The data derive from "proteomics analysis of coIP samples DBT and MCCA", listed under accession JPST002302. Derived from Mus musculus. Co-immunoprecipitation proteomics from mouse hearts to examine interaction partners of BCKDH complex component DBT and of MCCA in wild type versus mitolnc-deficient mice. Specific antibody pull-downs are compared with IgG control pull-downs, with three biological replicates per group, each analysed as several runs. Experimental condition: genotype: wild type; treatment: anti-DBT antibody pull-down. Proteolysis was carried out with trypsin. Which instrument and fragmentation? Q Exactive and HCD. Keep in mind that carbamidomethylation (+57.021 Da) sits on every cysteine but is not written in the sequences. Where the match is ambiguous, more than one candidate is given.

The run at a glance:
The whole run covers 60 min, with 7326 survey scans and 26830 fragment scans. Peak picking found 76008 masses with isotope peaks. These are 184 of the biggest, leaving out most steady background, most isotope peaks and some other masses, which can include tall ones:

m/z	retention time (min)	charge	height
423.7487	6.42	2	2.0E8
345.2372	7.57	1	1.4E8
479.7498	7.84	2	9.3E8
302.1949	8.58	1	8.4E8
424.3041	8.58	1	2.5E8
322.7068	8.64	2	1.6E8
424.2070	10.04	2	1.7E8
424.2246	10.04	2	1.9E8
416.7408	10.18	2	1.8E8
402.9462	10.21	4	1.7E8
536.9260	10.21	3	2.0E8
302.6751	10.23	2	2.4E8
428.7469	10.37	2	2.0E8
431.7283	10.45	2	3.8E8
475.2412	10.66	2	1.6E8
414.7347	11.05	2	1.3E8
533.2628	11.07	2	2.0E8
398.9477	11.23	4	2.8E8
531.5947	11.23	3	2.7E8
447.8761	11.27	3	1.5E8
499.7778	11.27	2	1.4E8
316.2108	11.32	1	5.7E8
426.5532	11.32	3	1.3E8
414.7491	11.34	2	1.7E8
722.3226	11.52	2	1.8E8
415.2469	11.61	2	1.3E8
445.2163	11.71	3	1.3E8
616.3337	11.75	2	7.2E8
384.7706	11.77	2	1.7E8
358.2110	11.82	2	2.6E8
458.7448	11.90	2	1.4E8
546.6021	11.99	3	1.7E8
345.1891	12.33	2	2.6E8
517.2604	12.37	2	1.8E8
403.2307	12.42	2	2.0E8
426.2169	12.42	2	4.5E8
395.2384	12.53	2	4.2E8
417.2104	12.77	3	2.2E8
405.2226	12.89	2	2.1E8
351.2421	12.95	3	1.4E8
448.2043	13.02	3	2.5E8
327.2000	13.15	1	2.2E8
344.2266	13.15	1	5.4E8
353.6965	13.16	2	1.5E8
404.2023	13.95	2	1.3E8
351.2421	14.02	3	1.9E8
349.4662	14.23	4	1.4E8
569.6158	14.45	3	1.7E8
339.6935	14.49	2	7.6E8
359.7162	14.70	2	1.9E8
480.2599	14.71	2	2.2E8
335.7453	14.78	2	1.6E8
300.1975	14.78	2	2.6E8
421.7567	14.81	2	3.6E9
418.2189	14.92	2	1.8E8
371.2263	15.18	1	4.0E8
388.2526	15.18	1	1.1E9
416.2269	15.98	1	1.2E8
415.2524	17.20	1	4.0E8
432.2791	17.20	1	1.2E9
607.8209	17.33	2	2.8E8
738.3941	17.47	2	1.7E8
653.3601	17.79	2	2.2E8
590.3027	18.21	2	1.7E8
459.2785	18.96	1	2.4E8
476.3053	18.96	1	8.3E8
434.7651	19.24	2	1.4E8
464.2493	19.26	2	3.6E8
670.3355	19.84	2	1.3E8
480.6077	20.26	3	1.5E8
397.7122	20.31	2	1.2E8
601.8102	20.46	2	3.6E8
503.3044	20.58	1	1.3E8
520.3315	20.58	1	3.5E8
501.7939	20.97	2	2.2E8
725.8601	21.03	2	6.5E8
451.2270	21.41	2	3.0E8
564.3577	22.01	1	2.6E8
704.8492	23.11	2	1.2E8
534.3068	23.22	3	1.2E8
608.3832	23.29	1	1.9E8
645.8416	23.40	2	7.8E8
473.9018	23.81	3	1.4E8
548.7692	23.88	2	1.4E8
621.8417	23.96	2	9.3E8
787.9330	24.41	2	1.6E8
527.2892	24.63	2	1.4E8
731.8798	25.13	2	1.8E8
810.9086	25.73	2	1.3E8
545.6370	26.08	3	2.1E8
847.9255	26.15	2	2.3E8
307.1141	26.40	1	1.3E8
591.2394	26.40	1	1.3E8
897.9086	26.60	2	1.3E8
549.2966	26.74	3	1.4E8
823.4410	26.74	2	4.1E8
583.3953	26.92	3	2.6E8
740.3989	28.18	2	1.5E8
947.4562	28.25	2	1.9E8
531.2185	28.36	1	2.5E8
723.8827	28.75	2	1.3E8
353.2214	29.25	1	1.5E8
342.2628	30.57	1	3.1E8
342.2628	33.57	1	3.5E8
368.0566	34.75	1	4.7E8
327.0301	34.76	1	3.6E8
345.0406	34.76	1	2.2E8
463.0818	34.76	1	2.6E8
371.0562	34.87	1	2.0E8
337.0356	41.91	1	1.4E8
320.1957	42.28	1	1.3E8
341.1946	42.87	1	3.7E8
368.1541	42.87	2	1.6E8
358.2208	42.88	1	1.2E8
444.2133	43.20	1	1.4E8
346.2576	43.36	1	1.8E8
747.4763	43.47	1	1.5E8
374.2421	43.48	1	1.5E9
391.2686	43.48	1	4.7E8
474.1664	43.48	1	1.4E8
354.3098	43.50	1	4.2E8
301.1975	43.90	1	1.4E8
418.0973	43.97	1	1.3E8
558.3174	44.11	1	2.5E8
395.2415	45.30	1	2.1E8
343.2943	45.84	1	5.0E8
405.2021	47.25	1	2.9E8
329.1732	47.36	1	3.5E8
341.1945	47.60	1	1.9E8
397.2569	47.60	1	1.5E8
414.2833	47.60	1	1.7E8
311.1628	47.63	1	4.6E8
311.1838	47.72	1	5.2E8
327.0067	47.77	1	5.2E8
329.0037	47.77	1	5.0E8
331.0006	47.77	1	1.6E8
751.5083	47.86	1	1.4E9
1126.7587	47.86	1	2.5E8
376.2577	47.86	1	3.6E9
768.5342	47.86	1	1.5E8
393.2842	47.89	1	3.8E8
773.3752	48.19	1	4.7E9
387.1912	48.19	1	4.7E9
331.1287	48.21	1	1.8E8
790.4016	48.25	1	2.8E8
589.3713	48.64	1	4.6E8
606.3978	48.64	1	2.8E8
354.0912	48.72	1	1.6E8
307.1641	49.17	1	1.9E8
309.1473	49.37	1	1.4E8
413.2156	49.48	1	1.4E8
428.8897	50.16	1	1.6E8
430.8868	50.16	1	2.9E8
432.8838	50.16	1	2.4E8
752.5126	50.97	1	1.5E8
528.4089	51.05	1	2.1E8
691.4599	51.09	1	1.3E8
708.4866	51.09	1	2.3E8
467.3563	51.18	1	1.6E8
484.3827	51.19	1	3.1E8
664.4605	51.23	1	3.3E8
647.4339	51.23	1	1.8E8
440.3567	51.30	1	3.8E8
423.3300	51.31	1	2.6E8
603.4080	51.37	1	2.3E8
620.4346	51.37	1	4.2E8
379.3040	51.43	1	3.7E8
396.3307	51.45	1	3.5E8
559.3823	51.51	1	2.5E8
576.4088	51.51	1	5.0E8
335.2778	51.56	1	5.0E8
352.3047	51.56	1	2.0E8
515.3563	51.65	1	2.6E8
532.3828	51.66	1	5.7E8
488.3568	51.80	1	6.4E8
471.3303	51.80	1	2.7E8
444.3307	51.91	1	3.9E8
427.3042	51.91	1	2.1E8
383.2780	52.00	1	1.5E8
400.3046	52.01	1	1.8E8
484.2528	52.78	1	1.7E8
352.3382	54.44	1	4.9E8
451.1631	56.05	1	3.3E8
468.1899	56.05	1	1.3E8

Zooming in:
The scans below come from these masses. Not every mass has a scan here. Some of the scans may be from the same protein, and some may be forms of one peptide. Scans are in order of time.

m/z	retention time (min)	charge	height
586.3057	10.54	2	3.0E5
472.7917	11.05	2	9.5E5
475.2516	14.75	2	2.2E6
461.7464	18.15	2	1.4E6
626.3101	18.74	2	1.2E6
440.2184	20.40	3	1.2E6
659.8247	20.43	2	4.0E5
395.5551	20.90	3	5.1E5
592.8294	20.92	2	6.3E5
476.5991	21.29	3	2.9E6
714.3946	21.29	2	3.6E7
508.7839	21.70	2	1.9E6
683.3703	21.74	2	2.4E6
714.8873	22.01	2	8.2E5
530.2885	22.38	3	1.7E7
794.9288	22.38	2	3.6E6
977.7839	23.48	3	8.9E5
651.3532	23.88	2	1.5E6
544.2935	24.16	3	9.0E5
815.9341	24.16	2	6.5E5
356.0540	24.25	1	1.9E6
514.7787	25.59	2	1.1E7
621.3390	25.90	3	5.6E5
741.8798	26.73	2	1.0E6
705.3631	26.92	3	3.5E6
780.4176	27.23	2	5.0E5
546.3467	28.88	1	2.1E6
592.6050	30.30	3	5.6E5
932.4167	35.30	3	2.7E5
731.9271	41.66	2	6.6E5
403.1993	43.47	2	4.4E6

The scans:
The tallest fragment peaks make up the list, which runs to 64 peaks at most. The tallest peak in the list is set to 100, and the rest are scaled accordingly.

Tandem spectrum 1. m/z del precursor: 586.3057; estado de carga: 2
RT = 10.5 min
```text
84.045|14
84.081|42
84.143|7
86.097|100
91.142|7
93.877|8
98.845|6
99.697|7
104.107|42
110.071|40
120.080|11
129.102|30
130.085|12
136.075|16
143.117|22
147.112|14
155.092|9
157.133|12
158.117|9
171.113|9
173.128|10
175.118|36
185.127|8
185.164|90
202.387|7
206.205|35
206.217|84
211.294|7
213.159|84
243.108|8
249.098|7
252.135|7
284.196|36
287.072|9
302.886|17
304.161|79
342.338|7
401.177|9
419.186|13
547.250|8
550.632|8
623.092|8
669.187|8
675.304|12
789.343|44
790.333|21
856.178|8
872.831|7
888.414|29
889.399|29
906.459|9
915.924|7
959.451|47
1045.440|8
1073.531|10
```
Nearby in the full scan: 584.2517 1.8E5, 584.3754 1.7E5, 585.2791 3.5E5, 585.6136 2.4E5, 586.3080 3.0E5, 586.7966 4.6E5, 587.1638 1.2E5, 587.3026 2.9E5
Putative peptide: VLAVNQENER, probability 0.99
Protein: Alpha-actinin-2 (Actn2, Q9JI91)
Marked peaks:
84.045: imm E-H2O
86.097: imm L/I
143.117: internal AV-CO
157.133: internal LA-CO
171.113: internal AV
175.118: y1
185.127: internal LA
185.164: a2
213.159: b2
243.108: internal NQ
284.196: b3
304.161: y2
401.177: y3-NH3
547.250: y4
675.304: y5
789.343: y6
888.414: y7
959.451: y8

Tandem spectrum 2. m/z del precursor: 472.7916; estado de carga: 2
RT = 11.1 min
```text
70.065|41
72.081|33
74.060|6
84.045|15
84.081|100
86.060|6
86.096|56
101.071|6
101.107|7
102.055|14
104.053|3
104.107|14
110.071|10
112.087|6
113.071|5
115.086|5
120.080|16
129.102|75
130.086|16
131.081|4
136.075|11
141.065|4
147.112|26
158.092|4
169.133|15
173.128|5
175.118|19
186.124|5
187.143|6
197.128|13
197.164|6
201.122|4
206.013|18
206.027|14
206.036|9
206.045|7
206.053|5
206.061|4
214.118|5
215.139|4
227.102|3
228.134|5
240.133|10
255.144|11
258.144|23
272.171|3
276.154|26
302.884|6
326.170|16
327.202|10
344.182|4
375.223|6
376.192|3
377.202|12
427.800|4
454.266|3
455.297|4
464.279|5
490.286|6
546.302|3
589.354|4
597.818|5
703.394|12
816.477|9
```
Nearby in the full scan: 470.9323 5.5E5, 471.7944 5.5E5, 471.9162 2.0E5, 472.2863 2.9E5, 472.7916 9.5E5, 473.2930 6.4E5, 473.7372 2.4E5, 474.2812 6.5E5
Putative peptide: KLNVLTEK, probability 0.99
Protein: Myosin light chain kinase 3 (Mylk3, Q3UIZ8)
Marked peaks:
72.081: imm V
74.060: imm T
84.045: imm E-H2O
84.081: imm K-NH3
86.096: imm L/I
101.107: a1
102.055: imm E
129.102: y1-H2O
130.086: y1-NH3
147.112: y1
258.144: y2-H2O
276.154: y2
326.170: internal LTE-H2O
327.202: internal LNV
344.182: internal LTE
377.202: y3
455.297: b4
464.279: prec-NH3(2+)
490.286: y4
589.354: y5
703.394: y6
816.477: y7

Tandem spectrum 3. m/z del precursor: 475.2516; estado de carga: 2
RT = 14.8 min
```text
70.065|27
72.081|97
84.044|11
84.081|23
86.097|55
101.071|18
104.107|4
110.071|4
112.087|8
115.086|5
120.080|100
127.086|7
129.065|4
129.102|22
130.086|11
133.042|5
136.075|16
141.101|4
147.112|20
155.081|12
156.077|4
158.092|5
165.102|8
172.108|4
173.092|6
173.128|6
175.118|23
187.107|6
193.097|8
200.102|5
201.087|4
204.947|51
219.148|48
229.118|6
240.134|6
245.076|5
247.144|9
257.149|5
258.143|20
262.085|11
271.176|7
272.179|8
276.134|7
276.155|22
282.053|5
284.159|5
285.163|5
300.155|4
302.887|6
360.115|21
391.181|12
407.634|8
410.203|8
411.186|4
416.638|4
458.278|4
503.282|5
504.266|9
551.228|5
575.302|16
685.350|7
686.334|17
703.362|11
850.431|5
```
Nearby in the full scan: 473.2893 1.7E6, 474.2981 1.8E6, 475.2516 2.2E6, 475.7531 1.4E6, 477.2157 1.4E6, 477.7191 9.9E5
Putative peptide: VFQALDEK, probability 0.99
Protein: Complement C5 (C5, P06684)
Marked peaks:
72.081: imm V
84.044: imm E-H2O
84.081: imm K-NH3
86.097: imm L/I
101.071: imm Q
120.080: imm F
129.102: y1-H2O
130.086: y1-NH3
147.112: y1
172.108: internal QA-CO
200.102: internal QA
219.148: a2
229.118: internal LD
245.076: internal DE
247.144: b2
258.143: y2-H2O
276.134: internal FQ
276.155: y2
300.155: internal ALD
391.181: y3
504.266: y4
575.302: y5
685.350: y6-H2O
686.334: y6-NH3
703.362: y6
850.431: y7

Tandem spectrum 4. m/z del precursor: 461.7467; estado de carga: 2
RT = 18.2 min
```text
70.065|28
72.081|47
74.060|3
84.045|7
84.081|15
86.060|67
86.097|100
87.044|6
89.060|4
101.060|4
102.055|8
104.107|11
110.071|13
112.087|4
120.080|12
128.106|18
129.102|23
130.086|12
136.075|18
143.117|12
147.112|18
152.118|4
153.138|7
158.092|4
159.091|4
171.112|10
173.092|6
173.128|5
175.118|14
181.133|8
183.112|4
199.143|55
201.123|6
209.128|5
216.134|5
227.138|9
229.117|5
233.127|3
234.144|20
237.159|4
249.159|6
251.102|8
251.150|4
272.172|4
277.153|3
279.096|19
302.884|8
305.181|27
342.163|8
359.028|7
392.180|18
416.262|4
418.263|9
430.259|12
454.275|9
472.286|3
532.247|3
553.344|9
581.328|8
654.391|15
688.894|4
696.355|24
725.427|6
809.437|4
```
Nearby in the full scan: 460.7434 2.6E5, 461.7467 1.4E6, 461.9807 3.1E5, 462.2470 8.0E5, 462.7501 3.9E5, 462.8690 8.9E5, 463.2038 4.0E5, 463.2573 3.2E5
Putative peptide: (ac)-ALDYIASK, probability 0.90
Protein: Alpha-actinin-2 (Actn2, Q9JI91)
Marked peaks:
84.081: imm K-NH3
86.060: a1
86.097: imm L/I
129.102: y1-H2O
130.086: y1-NH3
136.075: imm Y
147.112: y1
199.143: a2
201.123: y4-NH3(2+)
209.128: b2-H2O
216.134: y2-H2O
227.138: b2
229.117: internal LD
234.144: y2
249.159: internal YI-CO
251.102: internal DY-CO
277.153: internal YI
279.096: internal DY
305.181: y3
342.163: b3
392.180: internal LDY
418.263: y4
581.328: y5
696.355: y6
809.437: y7

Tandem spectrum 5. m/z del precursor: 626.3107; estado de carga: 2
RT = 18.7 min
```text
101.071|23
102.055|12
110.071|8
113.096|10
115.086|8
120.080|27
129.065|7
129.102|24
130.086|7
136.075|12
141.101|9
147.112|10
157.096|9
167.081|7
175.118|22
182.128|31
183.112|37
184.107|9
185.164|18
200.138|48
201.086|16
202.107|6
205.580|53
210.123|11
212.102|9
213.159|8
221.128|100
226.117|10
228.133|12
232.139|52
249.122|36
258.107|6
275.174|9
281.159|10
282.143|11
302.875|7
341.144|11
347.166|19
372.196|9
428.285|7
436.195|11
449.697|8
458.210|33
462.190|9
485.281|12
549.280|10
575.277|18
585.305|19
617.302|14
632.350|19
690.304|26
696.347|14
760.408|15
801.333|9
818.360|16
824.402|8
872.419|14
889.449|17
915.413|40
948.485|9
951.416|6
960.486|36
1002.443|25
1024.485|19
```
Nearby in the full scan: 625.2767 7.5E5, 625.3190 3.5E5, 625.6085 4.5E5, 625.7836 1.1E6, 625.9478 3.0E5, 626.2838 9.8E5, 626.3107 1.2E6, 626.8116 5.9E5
Putative peptide: QVAEQFLNM(ox)R, probability 0.99
Protein: Cytochrome b-c1 complex subunit 2, mitochondrial (Uqcrc2, Q9DB77)
Marked peaks:
101.071: a1
102.055: imm E
120.080: imm F
175.118: y1
200.138: a2
210.123: b2-H2O
228.133: b2
281.159: b3-H2O
282.143: b3-NH3
372.196: y3-CH4SO
436.195: y3
485.281: y4-CH4SO
549.280: y4
617.302: prec-H2O(2+)
632.350: y5-CH4SO
696.347: y5
760.408: y6-CH4SO
824.402: y6
889.449: y7-CH4SO
960.486: y8-CH4SO
1024.485: y8
Probably co-isolated: TFSPQDLDDGR, 2+, precursor 625.78. Ions: y2 232.139, b2 249.122, y3 347.166, y4 462.190, y5 575.277, y6 690.304, y7 818.360, y8 915.413, y9 1002.443

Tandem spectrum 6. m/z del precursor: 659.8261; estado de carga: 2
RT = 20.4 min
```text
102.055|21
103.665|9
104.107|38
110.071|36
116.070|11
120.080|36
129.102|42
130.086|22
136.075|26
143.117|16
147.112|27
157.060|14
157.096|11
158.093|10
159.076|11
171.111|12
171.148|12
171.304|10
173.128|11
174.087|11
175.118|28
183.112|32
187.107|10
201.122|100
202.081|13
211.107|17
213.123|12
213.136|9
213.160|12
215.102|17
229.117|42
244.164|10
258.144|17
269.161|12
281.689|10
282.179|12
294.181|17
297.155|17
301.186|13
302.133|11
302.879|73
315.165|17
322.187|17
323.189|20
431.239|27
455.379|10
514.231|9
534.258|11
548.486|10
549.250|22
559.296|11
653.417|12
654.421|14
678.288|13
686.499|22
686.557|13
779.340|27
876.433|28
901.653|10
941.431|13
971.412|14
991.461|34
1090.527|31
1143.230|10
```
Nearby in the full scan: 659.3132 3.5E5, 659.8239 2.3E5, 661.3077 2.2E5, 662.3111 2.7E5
Putative peptide: EVVDSMVQHFK, probability 0.99
Protein: Protein argonaute-3 (Ago3, Q8CJF9)
Marked peaks:
102.055: a1
110.071: imm H
120.080: imm F
129.102: y1-H2O
130.086: y1-NH3
147.112: y1
201.122: a2
211.107: b2-H2O
229.117: b2
294.181: y2
302.133: internal VDS
431.239: y3
559.296: y4
876.433: y7
991.461: y8
1090.527: y9

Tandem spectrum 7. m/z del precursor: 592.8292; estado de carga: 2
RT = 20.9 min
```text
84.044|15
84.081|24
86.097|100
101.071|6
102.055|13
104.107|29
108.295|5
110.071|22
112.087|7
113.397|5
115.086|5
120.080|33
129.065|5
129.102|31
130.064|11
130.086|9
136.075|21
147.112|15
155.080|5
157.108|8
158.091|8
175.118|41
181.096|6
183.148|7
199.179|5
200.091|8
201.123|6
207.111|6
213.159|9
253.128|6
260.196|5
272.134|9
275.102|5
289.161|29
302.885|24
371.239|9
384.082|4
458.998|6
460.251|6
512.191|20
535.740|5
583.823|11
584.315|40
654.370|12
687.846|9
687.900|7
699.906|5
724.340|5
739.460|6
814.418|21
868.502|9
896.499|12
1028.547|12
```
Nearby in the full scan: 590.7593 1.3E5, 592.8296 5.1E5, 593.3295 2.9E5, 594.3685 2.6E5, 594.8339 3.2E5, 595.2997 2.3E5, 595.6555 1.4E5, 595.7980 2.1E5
Putative peptide: RTIPWLENR, probability 0.99
Protein: Alpha-actinin-2 (Actn2, Q9JI91) (or a close relative)
Marked peaks:
84.044: imm E-H2O
86.097: imm L/I
102.055: imm E
112.087: imm R-NH3
157.108: y1-H2O
158.091: y1-NH3
175.118: y1
272.134: y2-NH3
289.161: y2
371.239: b3
583.823: prec-H2O(2+)
584.315: prec-NH3(2+)
654.370: b5
814.418: y6
868.502: a7
896.499: b7
1028.547: y8

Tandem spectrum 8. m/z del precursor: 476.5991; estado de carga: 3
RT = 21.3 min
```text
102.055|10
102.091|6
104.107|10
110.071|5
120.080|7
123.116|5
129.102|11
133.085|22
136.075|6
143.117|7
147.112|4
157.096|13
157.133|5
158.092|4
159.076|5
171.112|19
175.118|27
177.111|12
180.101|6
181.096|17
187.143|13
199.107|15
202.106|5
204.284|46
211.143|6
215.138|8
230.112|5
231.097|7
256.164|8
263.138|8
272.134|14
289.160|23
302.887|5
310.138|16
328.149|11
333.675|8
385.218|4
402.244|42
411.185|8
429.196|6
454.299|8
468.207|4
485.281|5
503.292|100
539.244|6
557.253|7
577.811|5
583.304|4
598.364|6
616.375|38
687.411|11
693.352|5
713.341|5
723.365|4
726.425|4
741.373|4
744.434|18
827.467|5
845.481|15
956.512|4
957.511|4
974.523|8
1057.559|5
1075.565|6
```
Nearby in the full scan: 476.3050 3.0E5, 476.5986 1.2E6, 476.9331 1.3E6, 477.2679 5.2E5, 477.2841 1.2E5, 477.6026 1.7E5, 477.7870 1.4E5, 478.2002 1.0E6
Putative peptide: VGVPTETGALTLNR, probability 0.99
Protein: 3-ketoacyl-CoA thiolase, mitochondrial (Acaa2, Q8BWT1)
Marked peaks:
102.055: imm E
129.102: a2
157.096: b2
158.092: y1-NH3
159.076: internal TG
171.112: internal PT-CO
175.118: y1
181.096: internal PT-H2O
187.143: internal LT-CO
199.107: internal PT
215.138: internal LT
230.112: internal TGA
231.097: internal TE
256.164: b3
272.134: y2-NH3
289.160: y2
310.138: internal PTE-H2O
328.149: internal PTE
385.218: y3-NH3
402.244: y3
429.196: internal PTET
485.281: y4-H2O
503.292: y4
557.253: internal PTETGA
577.811: y11-H2O(2+)
583.304: b6
598.364: y5-H2O
616.375: y5
687.411: y6
723.365: b8-H2O
726.425: y7-H2O
741.373: b8
744.434: y7
827.467: y8-H2O
845.481: y8
956.512: y9-H2O
957.511: y9-H2O isotope
974.523: y9
1057.559: y10-H2O
1075.565: y10

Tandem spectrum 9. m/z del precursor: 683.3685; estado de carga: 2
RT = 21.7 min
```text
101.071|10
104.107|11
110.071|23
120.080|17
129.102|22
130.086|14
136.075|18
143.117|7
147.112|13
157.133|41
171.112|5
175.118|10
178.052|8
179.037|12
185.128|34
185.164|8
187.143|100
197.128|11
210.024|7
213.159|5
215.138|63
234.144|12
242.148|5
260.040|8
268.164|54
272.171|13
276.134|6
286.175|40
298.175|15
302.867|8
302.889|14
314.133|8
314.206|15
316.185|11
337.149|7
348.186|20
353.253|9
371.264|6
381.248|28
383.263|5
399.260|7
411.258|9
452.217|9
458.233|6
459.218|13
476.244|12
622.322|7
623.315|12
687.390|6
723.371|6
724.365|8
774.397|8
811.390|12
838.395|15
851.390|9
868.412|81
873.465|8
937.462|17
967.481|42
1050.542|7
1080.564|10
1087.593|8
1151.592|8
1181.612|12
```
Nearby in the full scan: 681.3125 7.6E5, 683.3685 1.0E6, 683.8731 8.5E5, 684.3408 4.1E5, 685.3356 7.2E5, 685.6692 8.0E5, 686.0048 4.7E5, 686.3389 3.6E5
Putative peptide: AITLVGSTFQNSK, probability 0.99
Protein: Myosin light chain kinase 3 (Mylk3, Q3UIZ8)
Marked peaks:
101.071: imm Q
120.080: imm F
129.102: y1-H2O
130.086: y1-NH3
147.112: y1
157.133: a2
185.128: b2
185.164: internal LV-CO
187.143: internal IT-CO
197.128: internal IT-H2O
213.159: internal LV
215.138: internal IT
234.144: y2
268.164: b3-H2O
276.134: internal FQ
286.175: b3
314.206: internal TLV
348.186: y3
371.264: a4
381.248: b4-H2O
399.260: b4
458.233: y4-H2O
459.218: y4-NH3
476.244: y4
623.315: y5
724.365: y6
811.390: y7
851.390: y8-NH3
868.412: y8
967.481: y9
1080.564: y10
1181.612: y11

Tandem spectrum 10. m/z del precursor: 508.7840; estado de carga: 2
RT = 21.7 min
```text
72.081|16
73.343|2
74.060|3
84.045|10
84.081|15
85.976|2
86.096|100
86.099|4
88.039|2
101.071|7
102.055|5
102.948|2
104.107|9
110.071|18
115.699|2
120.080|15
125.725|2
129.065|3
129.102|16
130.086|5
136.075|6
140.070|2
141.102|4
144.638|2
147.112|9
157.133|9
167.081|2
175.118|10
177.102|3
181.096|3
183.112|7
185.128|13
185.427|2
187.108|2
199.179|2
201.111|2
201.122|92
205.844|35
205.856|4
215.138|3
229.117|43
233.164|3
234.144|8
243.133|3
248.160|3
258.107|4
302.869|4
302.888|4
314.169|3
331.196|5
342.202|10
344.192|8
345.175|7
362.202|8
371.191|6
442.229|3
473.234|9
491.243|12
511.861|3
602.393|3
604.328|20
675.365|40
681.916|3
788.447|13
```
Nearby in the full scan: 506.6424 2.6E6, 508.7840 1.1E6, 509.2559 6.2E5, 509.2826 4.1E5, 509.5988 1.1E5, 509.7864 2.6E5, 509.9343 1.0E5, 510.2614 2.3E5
Putative peptide: DLLALEQSK, probability 0.99
Protein: Pyruvate dehydrogenase phosphatase regulatory subunit, mitochondrial (Pdpr, Q7TSQ8)
Marked peaks:
84.045: imm E-H2O
84.081: imm K-NH3
86.096: imm L/I
88.039: a1
101.071: imm Q
102.055: imm E
129.102: y1-H2O
130.086: y1-NH3
147.112: y1
157.133: internal LA-CO
185.128: internal LA
201.122: a2
215.138: internal LE-CO
229.117: b2
234.144: y2
243.133: internal LE
258.107: internal EQ
314.169: internal ALE
342.202: b3
344.192: y3-H2O
345.175: y3-NH3
362.202: y3
371.191: internal LEQ
442.229: internal ALEQ
473.234: y4-H2O
491.243: y4
604.328: y5
675.365: y6
788.447: y7

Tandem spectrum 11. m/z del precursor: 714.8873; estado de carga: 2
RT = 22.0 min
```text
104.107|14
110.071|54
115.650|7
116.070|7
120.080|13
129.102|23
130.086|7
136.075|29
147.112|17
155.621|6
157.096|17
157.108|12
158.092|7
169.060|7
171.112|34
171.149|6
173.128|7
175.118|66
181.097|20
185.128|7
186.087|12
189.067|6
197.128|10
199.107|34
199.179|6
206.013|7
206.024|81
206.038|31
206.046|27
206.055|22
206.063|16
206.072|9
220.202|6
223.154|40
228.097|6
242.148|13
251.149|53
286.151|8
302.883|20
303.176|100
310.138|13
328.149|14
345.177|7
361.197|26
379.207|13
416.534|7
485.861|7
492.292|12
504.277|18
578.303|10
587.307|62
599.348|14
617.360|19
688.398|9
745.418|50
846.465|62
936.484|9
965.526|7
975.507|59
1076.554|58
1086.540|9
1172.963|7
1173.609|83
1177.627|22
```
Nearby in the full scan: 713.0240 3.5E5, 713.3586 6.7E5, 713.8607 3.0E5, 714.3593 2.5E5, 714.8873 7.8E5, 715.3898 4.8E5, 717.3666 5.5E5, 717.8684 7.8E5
Against scan 8, this peptide measures about 0.98 Da heavier. Recurring here: that scan's b2 and y1. Shifted by that mass: that scan's y4 to 504.277, y5 to 617.360, y6 to 688.398, y7 to 745.418, y8 to 846.465.
Putative peptide: VGVPTETGALTLN(deam)R, probability 0.98
Protein: 3-ketoacyl-CoA thiolase, mitochondrial (Acaa2, Q8BWT1)
Marked peaks:
129.102: a2
157.096: b2
157.108: y1-H2O
158.092: y1-NH3
175.118: y1
242.148: internal GAL
310.138: internal PTE-H2O
328.149: internal PTE
504.277: y4
578.303: y11-H2O(2+)
587.307: y11(2+)
599.348: y5-H2O
617.360: y5
688.398: y6
745.418: y7
846.465: y8
975.507: y9
1076.554: y10
1173.609: y11

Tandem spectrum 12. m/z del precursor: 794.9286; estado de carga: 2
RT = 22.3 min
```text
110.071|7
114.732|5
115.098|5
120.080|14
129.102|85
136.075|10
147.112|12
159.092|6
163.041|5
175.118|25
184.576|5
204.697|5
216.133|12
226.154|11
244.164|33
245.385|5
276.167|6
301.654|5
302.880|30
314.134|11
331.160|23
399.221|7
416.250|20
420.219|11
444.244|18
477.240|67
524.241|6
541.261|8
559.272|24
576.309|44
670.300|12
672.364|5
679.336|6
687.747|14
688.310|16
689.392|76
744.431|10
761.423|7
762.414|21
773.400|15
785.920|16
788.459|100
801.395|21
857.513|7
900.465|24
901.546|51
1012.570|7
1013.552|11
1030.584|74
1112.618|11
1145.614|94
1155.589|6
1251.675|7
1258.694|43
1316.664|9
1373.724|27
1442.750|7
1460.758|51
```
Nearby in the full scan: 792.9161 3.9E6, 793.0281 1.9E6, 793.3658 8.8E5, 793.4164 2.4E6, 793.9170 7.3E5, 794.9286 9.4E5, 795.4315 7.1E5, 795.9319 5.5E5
Putative peptide: KSDIDEIVLVGGSTR, probability 0.99
Protein: Endoplasmic reticulum chaperone BiP (Hspa5, P20029)
Marked peaks:
175.118: y1
216.133: b2
276.167: y2
314.134: b3-NH3
331.160: b3
416.250: a4
420.219: y4
444.244: b4
477.240: y5
541.261: b5-H2O
559.272: b5
576.309: y6
670.300: b6-H2O
672.364: y7-NH3
688.310: b6
689.392: y7
773.400: a7
785.920: prec-H2O(2+)
788.459: y8
801.395: b7
900.465: b8
901.546: y9
1012.570: y10-H2O
1013.552: b9
1030.584: y10
1112.618: b10
1145.614: y11
1258.694: y12
1373.724: y13
1442.750: y14-H2O
1460.758: y14

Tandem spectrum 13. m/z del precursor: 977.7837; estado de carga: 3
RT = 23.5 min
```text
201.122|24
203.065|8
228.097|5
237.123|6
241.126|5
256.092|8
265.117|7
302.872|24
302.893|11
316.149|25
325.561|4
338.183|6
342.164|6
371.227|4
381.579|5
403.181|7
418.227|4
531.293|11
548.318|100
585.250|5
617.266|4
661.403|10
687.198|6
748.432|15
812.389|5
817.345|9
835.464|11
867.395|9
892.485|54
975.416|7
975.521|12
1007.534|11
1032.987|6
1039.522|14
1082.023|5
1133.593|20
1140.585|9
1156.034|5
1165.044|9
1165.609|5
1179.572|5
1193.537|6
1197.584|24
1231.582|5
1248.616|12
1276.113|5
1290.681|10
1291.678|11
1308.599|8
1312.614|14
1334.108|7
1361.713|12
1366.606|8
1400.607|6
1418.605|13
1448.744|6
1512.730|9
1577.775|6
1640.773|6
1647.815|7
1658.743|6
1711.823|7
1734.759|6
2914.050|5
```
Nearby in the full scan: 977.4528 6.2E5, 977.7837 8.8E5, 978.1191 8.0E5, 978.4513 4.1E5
Putative peptide: SLDSAETYSQHAQSLDGTM(ox)GSSIPLYR with an M+1 precursor, probability 0.65; SLDSAETYSQ(deam)HAQSLDGTM(ox)GSSIPLYR, probability 0.25
The 1 Da shift has two readings: isotope or deamidation.
Protein: Sorbin and SH3 domain-containing protein 2 (Sorbs2, Q3UTJ2)
Marked peaks (top candidate):
201.122: b2
203.065: internal DS
237.123: internal TY-CO
265.117: internal TY
316.149: b3
338.183: y2
403.181: b4
531.293: y4-NH3
548.318: y4
585.250: b6-H2O
661.403: y5
748.432: y6
812.389: y15-NH3(2+)
835.464: y7
892.485: y8
975.521: y9-CH4SO
1039.522: y9
1133.593: y11-CH4SO
1156.034: y21-NH3(2+)
1179.572: y11-H2O
1197.584: y11
1248.616: y12-CH4SO
1312.614: y12
1400.607: b13-H2O
1418.605: b13
1512.730: y14
1640.773: y15
1711.823: y16

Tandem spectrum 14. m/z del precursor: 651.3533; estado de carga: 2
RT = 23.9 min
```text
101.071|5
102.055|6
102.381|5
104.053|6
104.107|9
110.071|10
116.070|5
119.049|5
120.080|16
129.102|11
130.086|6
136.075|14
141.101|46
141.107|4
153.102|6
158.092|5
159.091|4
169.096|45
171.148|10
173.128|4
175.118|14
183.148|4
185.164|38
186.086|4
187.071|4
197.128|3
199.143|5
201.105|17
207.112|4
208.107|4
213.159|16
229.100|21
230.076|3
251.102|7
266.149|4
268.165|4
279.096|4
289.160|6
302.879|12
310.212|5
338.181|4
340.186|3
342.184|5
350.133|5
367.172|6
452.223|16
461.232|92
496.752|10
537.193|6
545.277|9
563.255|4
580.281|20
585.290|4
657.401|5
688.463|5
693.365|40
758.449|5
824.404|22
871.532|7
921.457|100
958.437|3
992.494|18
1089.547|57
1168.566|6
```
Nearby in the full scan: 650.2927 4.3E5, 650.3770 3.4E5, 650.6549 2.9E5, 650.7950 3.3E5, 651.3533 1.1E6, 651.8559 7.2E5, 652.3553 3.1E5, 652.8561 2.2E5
Putative peptide: VLPAPMLQYGGR, probability 0.99
Protein: Protein argonaute-3 (Ago3, Q8CJF9) (or a close relative)
Marked peaks:
101.071: imm Q
104.053: imm M
136.075: imm Y
141.101: internal PA-CO
158.092: y1-NH3
169.096: internal PA
175.118: y1
185.164: a2
201.105: internal PM-CO
213.159: b2
229.100: internal PM
266.149: internal PAP
289.160: y3
310.212: b3
342.184: internal PML
452.223: y4
461.232: y8(2+)
496.752: y9(2+)
545.277: y10(2+)
563.255: y5-NH3
580.281: y5
693.365: y6
824.404: y7
921.457: y8
992.494: y9
1089.547: y10

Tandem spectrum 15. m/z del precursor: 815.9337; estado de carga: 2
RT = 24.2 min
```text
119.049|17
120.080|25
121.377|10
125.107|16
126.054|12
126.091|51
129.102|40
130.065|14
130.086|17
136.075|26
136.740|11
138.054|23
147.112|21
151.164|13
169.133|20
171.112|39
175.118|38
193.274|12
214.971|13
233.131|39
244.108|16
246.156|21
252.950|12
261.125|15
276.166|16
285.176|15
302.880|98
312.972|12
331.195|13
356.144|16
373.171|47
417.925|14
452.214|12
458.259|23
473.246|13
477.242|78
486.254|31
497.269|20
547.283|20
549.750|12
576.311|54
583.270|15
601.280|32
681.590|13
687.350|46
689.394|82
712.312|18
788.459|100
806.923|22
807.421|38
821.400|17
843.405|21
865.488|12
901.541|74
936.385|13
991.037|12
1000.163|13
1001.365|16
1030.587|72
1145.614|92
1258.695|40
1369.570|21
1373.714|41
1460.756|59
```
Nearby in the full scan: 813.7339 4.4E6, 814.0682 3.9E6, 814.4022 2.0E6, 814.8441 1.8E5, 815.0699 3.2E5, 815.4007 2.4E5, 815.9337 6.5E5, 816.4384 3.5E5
Relative to scan 12, this peptide measures about 42.01 Da heavier. Recurring here: that scan's y7, y8, y9, y10, y11, y12, y13 and y14. Moved by the same mass: scan 12's b3 to 373.171, b4 to 486.254, b5 to 601.280, b7 to 843.405.
Putative peptide: (ac)-KSDIDEIVLVGGSTR, probability 0.99
Protein: Endoplasmic reticulum chaperone BiP (Hspa5, P20029)
Marked peaks:
171.112: b1
175.118: y1
276.166: y2
356.144: b3-NH3
373.171: b3
458.259: a4
477.242: y5
486.254: b4
576.311: y6
583.270: b5-H2O
601.280: b5
689.394: y7
712.312: b6-H2O
788.459: y8
806.923: prec-H2O(2+)
807.421: prec-NH3(2+)
843.405: b7
901.541: y9
1030.587: y10
1145.614: y11
1258.695: y12
1373.714: y13
1460.756: y14

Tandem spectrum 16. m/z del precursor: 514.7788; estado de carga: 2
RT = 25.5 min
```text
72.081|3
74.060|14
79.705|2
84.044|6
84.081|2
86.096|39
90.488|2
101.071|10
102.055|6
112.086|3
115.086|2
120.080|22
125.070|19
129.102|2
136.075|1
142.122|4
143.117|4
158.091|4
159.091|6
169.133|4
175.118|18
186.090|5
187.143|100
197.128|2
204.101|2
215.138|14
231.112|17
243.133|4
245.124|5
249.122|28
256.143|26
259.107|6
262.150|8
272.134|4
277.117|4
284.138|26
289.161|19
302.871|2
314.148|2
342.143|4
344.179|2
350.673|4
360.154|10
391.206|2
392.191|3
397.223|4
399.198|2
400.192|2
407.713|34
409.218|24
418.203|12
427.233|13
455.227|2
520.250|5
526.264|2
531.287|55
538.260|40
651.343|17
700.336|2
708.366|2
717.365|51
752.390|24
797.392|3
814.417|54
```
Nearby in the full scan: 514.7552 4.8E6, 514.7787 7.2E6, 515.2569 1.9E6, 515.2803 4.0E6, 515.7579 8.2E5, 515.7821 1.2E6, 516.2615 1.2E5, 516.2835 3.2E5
Relative to scan 7, the neutral mass is about 156.10 Da lighter. Shared peaks include scan 7's y1, y2 and y6. Moved by the same mass: that scan's b3 to 215.138 (b2 here).
Putative peptide: TIPWLENR, probability 0.99
Protein: Alpha-actinin-2 (Actn2, Q9JI91) (or a close relative)
Marked peaks:
74.060: a1
84.044: imm E-H2O
86.096: imm L/I
102.055: imm E
112.086: imm R-NH3
158.091: y1-NH3
159.091: imm W
175.118: y1
187.143: a2
197.128: b2-H2O
215.138: b2
243.133: internal LE
256.143: internal PW-CO
272.134: y2-NH3
284.138: internal PW
289.161: y2
350.673: y5-NH3(2+)
397.223: internal IPW
399.198: y6-NH3(2+)
400.192: y3-H2O
407.713: y6(2+)
418.203: y3
526.264: internal PWLE
531.287: y4
700.336: y5-NH3
717.365: y5
797.392: y6-NH3
814.417: y6
Probably co-isolated: EFTLEFSR, 2+, precursor 514.75. Ions: y2 262.150, b2 277.117, y3 409.218, y4 538.260, y5 651.343, y6 752.390

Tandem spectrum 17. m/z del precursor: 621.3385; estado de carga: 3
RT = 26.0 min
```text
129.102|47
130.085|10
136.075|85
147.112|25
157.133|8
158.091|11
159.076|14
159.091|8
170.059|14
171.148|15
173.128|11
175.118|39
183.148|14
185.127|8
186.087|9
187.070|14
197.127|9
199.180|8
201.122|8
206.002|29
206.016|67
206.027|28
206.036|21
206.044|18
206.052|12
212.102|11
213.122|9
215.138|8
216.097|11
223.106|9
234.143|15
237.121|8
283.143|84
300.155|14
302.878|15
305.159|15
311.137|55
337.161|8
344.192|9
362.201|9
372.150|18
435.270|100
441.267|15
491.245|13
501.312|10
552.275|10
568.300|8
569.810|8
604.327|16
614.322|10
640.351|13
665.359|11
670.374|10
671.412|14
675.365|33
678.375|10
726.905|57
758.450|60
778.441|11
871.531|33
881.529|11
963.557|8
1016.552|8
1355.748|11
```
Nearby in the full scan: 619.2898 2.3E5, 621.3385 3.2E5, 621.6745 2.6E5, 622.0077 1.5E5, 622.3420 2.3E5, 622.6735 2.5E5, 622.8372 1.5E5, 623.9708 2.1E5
Relative to scan 10, this peptide measures about 845.44 Da heavier. Recurring here: that scan's y1, y2, y3, y4, y5 and y6.
Putative peptide: YFVPPNKDLLALEQSK, probability 0.99
Protein: Pyruvate dehydrogenase phosphatase regulatory subunit, mitochondrial (Pdpr, Q7TSQ8)
Marked peaks:
129.102: y1-H2O
130.085: y1-NH3
136.075: imm Y
147.112: y1
234.143: y2
237.121: y4-H2O(2+)
283.143: a2
311.137: b2
344.192: y3-H2O
362.201: y3
491.245: y4
552.275: internal PPNKD
604.327: y5
665.359: internal PPNKDL
675.365: y6
678.375: y12(2+)
726.905: y13(2+)
1016.552: y9
1355.748: y12

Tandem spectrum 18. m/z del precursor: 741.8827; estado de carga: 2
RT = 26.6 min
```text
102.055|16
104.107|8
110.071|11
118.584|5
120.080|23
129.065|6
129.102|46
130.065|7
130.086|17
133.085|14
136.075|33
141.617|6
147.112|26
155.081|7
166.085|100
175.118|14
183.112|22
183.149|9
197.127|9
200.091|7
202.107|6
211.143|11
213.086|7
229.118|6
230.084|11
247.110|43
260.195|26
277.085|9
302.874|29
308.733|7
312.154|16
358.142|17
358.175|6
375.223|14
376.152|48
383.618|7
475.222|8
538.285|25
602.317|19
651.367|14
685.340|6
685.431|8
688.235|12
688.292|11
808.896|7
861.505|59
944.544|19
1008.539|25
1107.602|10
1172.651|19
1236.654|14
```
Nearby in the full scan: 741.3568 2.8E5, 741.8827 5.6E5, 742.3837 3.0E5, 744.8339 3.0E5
Putative peptide: VM(ox)EVM(ox)PLIYDLK, probability 0.99
Protein: Pyruvate dehydrogenase phosphatase regulatory subunit, mitochondrial (Pdpr, Q7TSQ8)
Marked peaks:
102.055: imm E
129.102: y1-H2O
130.086: y1-NH3
136.075: imm Y
147.112: y1
183.112: b2-CH4SO
183.149: internal PL-CO
211.143: internal PL
229.118: internal EV
247.110: b2
260.195: y2
277.085: internal M(ox)E
312.154: b3-CH4SO
358.142: b3-H2O
375.223: y3
376.152: b3
475.222: b4
538.285: y4
602.317: internal PLIYD
651.367: y5
861.505: y7
944.544: y8-CH4SO
1008.539: y8
1107.602: y9
1172.651: y10-CH4SO
1236.654: y10

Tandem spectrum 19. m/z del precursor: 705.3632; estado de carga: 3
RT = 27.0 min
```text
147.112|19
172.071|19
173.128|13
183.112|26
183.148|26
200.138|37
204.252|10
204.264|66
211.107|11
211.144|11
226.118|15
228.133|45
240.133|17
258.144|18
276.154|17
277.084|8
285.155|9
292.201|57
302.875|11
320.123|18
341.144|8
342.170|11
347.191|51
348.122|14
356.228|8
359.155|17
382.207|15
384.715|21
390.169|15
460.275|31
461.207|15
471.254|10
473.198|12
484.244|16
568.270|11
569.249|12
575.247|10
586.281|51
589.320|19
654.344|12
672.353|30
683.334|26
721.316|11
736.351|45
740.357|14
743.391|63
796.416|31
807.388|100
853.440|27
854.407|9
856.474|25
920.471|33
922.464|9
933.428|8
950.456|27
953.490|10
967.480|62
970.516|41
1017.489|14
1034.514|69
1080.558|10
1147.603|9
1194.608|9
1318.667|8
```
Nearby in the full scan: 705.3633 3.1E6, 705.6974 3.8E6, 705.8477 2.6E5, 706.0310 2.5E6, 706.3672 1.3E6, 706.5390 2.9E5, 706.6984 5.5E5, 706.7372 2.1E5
Putative peptide: LNKDDPIGNINLAM(ox)EIAEK, probability 0.99
Protein: Alpha-actinin-2 (Actn2, Q9JI91)
Marked peaks:
147.112: y1
172.071: internal GN
183.148: internal PI-CO
200.138: a2
211.107: b2-NH3
211.144: internal PI
228.133: b2
258.144: y2-H2O
276.154: y2
277.084: internal M(ox)E
285.155: internal IGN
342.170: b6(2+)
347.191: y3
348.122: internal AM(ox)E
356.228: b3
359.155: internal KDD
382.207: internal PIGN
390.169: internal M(ox)EI
460.275: y4
461.207: internal LAM(ox)E
471.254: b4
473.198: internal NKDD
484.244: b9(2+)
568.270: b5-H2O
569.249: b5-NH3
586.281: b5
589.320: y5
654.344: b12(2+)
672.353: y6-CH4SO
683.334: b6
736.351: y6
743.391: y7-CH4SO
796.416: b7
807.388: y7
853.440: b8
856.474: y8-CH4SO
920.471: y8
950.456: b9-NH3
967.480: b9
970.516: y9-CH4SO
1017.489: y9-NH3
1034.514: y9
1080.558: b10
1147.603: y10
1194.608: b11
1318.667: y12

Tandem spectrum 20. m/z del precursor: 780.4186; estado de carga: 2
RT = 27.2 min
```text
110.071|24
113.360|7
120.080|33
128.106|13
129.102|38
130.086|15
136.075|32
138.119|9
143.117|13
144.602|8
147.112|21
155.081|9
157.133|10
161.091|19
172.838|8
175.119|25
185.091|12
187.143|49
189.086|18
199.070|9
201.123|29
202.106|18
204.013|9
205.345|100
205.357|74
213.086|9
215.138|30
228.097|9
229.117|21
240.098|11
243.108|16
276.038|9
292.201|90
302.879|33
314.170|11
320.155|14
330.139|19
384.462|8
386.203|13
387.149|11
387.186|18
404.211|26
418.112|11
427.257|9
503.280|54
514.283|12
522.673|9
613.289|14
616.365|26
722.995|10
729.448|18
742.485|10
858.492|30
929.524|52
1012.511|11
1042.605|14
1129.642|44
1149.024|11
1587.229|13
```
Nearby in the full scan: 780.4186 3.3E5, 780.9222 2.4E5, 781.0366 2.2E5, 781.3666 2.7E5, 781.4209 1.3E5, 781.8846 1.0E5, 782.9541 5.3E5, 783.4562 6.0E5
Putative peptide: TSGGQSLAELIVQEK, probability 0.99
Protein: Myosin-binding protein C, cardiac-type (Mybpc3, O70468)
Marked peaks:
129.102: y1-H2O
130.086: y1-NH3
147.112: y1
161.091: a2
189.086: b2
228.097: b3-H2O
243.108: internal GGQ
314.170: internal LAE
330.139: internal SGGQ
386.203: y3-H2O
387.186: y3-NH3
404.211: y3
427.257: internal LAEL
503.280: y4
613.289: b7-H2O
616.365: y5
729.448: y6
858.492: y7
929.524: y8
1042.605: y9
1129.642: y10

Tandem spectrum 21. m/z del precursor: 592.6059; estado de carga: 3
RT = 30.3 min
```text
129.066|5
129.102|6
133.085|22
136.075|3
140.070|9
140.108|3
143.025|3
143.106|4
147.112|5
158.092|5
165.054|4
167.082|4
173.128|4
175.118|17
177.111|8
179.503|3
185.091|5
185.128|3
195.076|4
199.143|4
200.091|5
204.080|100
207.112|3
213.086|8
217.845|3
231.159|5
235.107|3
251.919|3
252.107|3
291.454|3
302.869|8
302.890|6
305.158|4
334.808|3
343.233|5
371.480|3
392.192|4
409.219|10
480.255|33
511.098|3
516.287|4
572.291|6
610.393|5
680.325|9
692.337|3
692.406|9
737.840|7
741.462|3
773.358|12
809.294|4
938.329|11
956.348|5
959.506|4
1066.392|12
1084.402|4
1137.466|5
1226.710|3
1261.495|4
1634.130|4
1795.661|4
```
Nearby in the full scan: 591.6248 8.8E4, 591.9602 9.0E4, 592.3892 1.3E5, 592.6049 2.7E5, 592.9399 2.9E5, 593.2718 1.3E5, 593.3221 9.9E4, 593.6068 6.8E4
Putative peptide: ETADTDTAEQVIASFR + a sodium ion in place of a proton (+21.982 Da) (site open), probability 0.90
Protein: Alpha-actinin-2 (Actn2, Q9JI91)
Marked peaks:
158.092: y1-NH3
175.118: y1
213.086: b2-H2O
305.158: y2-NH3
392.192: y3-NH3
409.219: y3
480.255: y4
572.291: y10(2+)
680.325: y12(2+)
692.406: y6
737.840: y13(2+)
773.358: y14(2+)
938.329: b9-H2O
956.348: b9
1066.392: b10-H2O
1084.402: b10

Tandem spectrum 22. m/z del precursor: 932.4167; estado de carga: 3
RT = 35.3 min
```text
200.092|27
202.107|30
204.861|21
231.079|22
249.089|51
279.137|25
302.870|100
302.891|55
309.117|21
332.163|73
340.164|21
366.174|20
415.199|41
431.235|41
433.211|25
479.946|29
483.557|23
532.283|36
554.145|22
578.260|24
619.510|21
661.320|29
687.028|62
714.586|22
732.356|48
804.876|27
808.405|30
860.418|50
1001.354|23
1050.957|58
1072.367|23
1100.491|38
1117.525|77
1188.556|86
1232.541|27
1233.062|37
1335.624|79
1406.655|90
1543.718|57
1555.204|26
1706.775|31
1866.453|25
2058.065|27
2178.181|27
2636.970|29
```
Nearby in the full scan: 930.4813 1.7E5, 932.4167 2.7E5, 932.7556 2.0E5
Putative peptide: AIM(ox)TYVSCFYHAFAGAEQAETAANR, probability 0.99
Protein: Alpha-actinin-2 (Actn2, Q9JI91) (or a close relative)
Marked peaks:
231.079: internal M(ox)T-H2O
249.089: internal M(ox)T
332.163: b3
415.199: b4-H2O
431.235: y4
433.211: b4
532.283: y5
578.260: b5-H2O
661.320: y6
732.356: y7
860.418: y8
1050.957: y19(2+)
1100.491: y20(2+)
1117.525: y11
1188.556: y12
1232.541: y22(2+)
1335.624: y13
1406.655: y14
1543.718: y15
1706.775: y16

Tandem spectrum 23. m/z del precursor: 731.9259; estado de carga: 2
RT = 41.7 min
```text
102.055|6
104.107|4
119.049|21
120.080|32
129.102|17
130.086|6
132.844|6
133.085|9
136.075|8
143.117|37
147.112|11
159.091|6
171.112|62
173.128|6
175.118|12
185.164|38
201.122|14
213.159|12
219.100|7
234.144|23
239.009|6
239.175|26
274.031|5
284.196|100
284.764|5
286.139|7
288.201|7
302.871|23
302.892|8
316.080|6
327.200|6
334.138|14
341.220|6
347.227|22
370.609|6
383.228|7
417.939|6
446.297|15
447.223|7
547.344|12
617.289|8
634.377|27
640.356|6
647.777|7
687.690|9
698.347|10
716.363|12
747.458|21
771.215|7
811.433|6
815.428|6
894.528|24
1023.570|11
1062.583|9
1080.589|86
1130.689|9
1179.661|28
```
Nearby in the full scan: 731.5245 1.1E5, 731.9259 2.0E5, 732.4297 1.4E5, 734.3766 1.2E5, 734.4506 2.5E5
Putative peptide: GLLVGEFLSTVLSK, probability 0.99
Protein: Complement C5 (C5, P06684)
Marked peaks:
102.055: imm E
120.080: imm F
129.102: y1-H2O
130.086: y1-NH3
143.117: a2
147.112: y1
171.112: b2
173.128: internal LS-CO
185.164: internal LV-CO
201.122: internal LS
213.159: internal LV
234.144: y2
284.196: b3
286.139: internal VGE
334.138: internal GEF
347.227: y3
446.297: y4
447.223: internal GEFL
547.344: y5
634.377: y6
747.458: y7
894.528: y8
1023.570: y9
1062.583: y10-H2O
1080.589: y10
1179.661: y11

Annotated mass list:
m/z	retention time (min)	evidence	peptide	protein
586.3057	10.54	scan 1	VLAVNQENER	Actn2
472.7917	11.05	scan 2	KLNVLTEK	Mylk3
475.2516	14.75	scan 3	VFQALDEK	C5
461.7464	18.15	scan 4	(ac)-ALDYIASK	Actn2
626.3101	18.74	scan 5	QVAEQFLNM(ox)R	Uqcrc2
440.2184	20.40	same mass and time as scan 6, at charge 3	EVVDSMVQHFK	Ago3
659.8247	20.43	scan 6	EVVDSMVQHFK	Ago3
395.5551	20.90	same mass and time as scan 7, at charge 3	RTIPWLENR	Actn2 (or a close relative)
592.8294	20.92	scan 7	RTIPWLENR	Actn2 (or a close relative)
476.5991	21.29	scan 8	VGVPTETGALTLNR	Acaa2
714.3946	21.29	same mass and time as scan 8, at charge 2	VGVPTETGALTLNR	Acaa2
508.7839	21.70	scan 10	DLLALEQSK	Pdpr
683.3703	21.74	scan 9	AITLVGSTFQNSK	Mylk3
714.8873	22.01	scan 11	VGVPTETGALTLN(deam)R	Acaa2
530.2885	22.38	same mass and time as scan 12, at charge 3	KSDIDEIVLVGGSTR	Hspa5
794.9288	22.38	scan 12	KSDIDEIVLVGGSTR	Hspa5
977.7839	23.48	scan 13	SLDSAETYSQHAQSLDGTM(ox)GSSIPLYR with an M+1 precursor (uncertain)	Sorbs2
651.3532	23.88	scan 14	VLPAPMLQYGGR	Ago3 (or a close relative)
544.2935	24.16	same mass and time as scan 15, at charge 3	(ac)-KSDIDEIVLVGGSTR	Hspa5
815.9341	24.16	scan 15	(ac)-KSDIDEIVLVGGSTR	Hspa5
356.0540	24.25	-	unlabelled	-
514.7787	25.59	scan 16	TIPWLENR	Actn2 (or a close relative)
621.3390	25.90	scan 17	YFVPPNKDLLALEQSK	Pdpr
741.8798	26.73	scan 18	VM(ox)EVM(ox)PLIYDLK	Pdpr
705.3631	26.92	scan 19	LNKDDPIGNINLAM(ox)EIAEK	Actn2
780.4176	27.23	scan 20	TSGGQSLAELIVQEK	Mybpc3
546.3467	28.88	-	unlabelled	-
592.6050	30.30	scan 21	ETADTDTAEQVIASFR and a sodium ion in place of a proton (+21.982 Da), position not fixed by the fragments	Actn2
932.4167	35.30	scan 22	AIM(ox)TYVSCFYHAFAGAEQAETAANR	Actn2 (or a close relative)
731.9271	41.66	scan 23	GLLVGEFLSTVLSK	C5
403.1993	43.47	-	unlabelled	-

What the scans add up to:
- Scans 1, 4, 7, 16, 19, 21 and 22: 7 peptides of Alpha-actinin-2 (Actn2, Q9JI91). These scans cover residues 103-110, 203-221, 244-268, 272-281, 299-307 and 821-836 of its 894 residues. 3 of the peptides could also come from a close relative.
- Scans 2 and 9: 2 peptides of Myosin light chain kinase 3 (Mylk3, Q3UIZ8). These scans cover residues 31-38 and 127-139 of its 795 residues.
- Scans 3 and 23: 2 peptides of Complement C5 (C5, P06684). These scans cover residues 623-630 and 985-998 of its 1680 residues.
- Scans 6 and 14: 2 peptides of Protein argonaute-3 (Ago3, Q8CJF9). These scans cover residues 65-75 and 413-424 of its 860 residues. 1 of the peptides could also come from a close relative.
- Scans 10, 17 and 18: 3 peptides of Pyruvate dehydrogenase phosphatase regulatory subunit, mitochondrial (Pdpr, Q7TSQ8). These scans cover residues 433-444 and 483-498 of its 878 residues.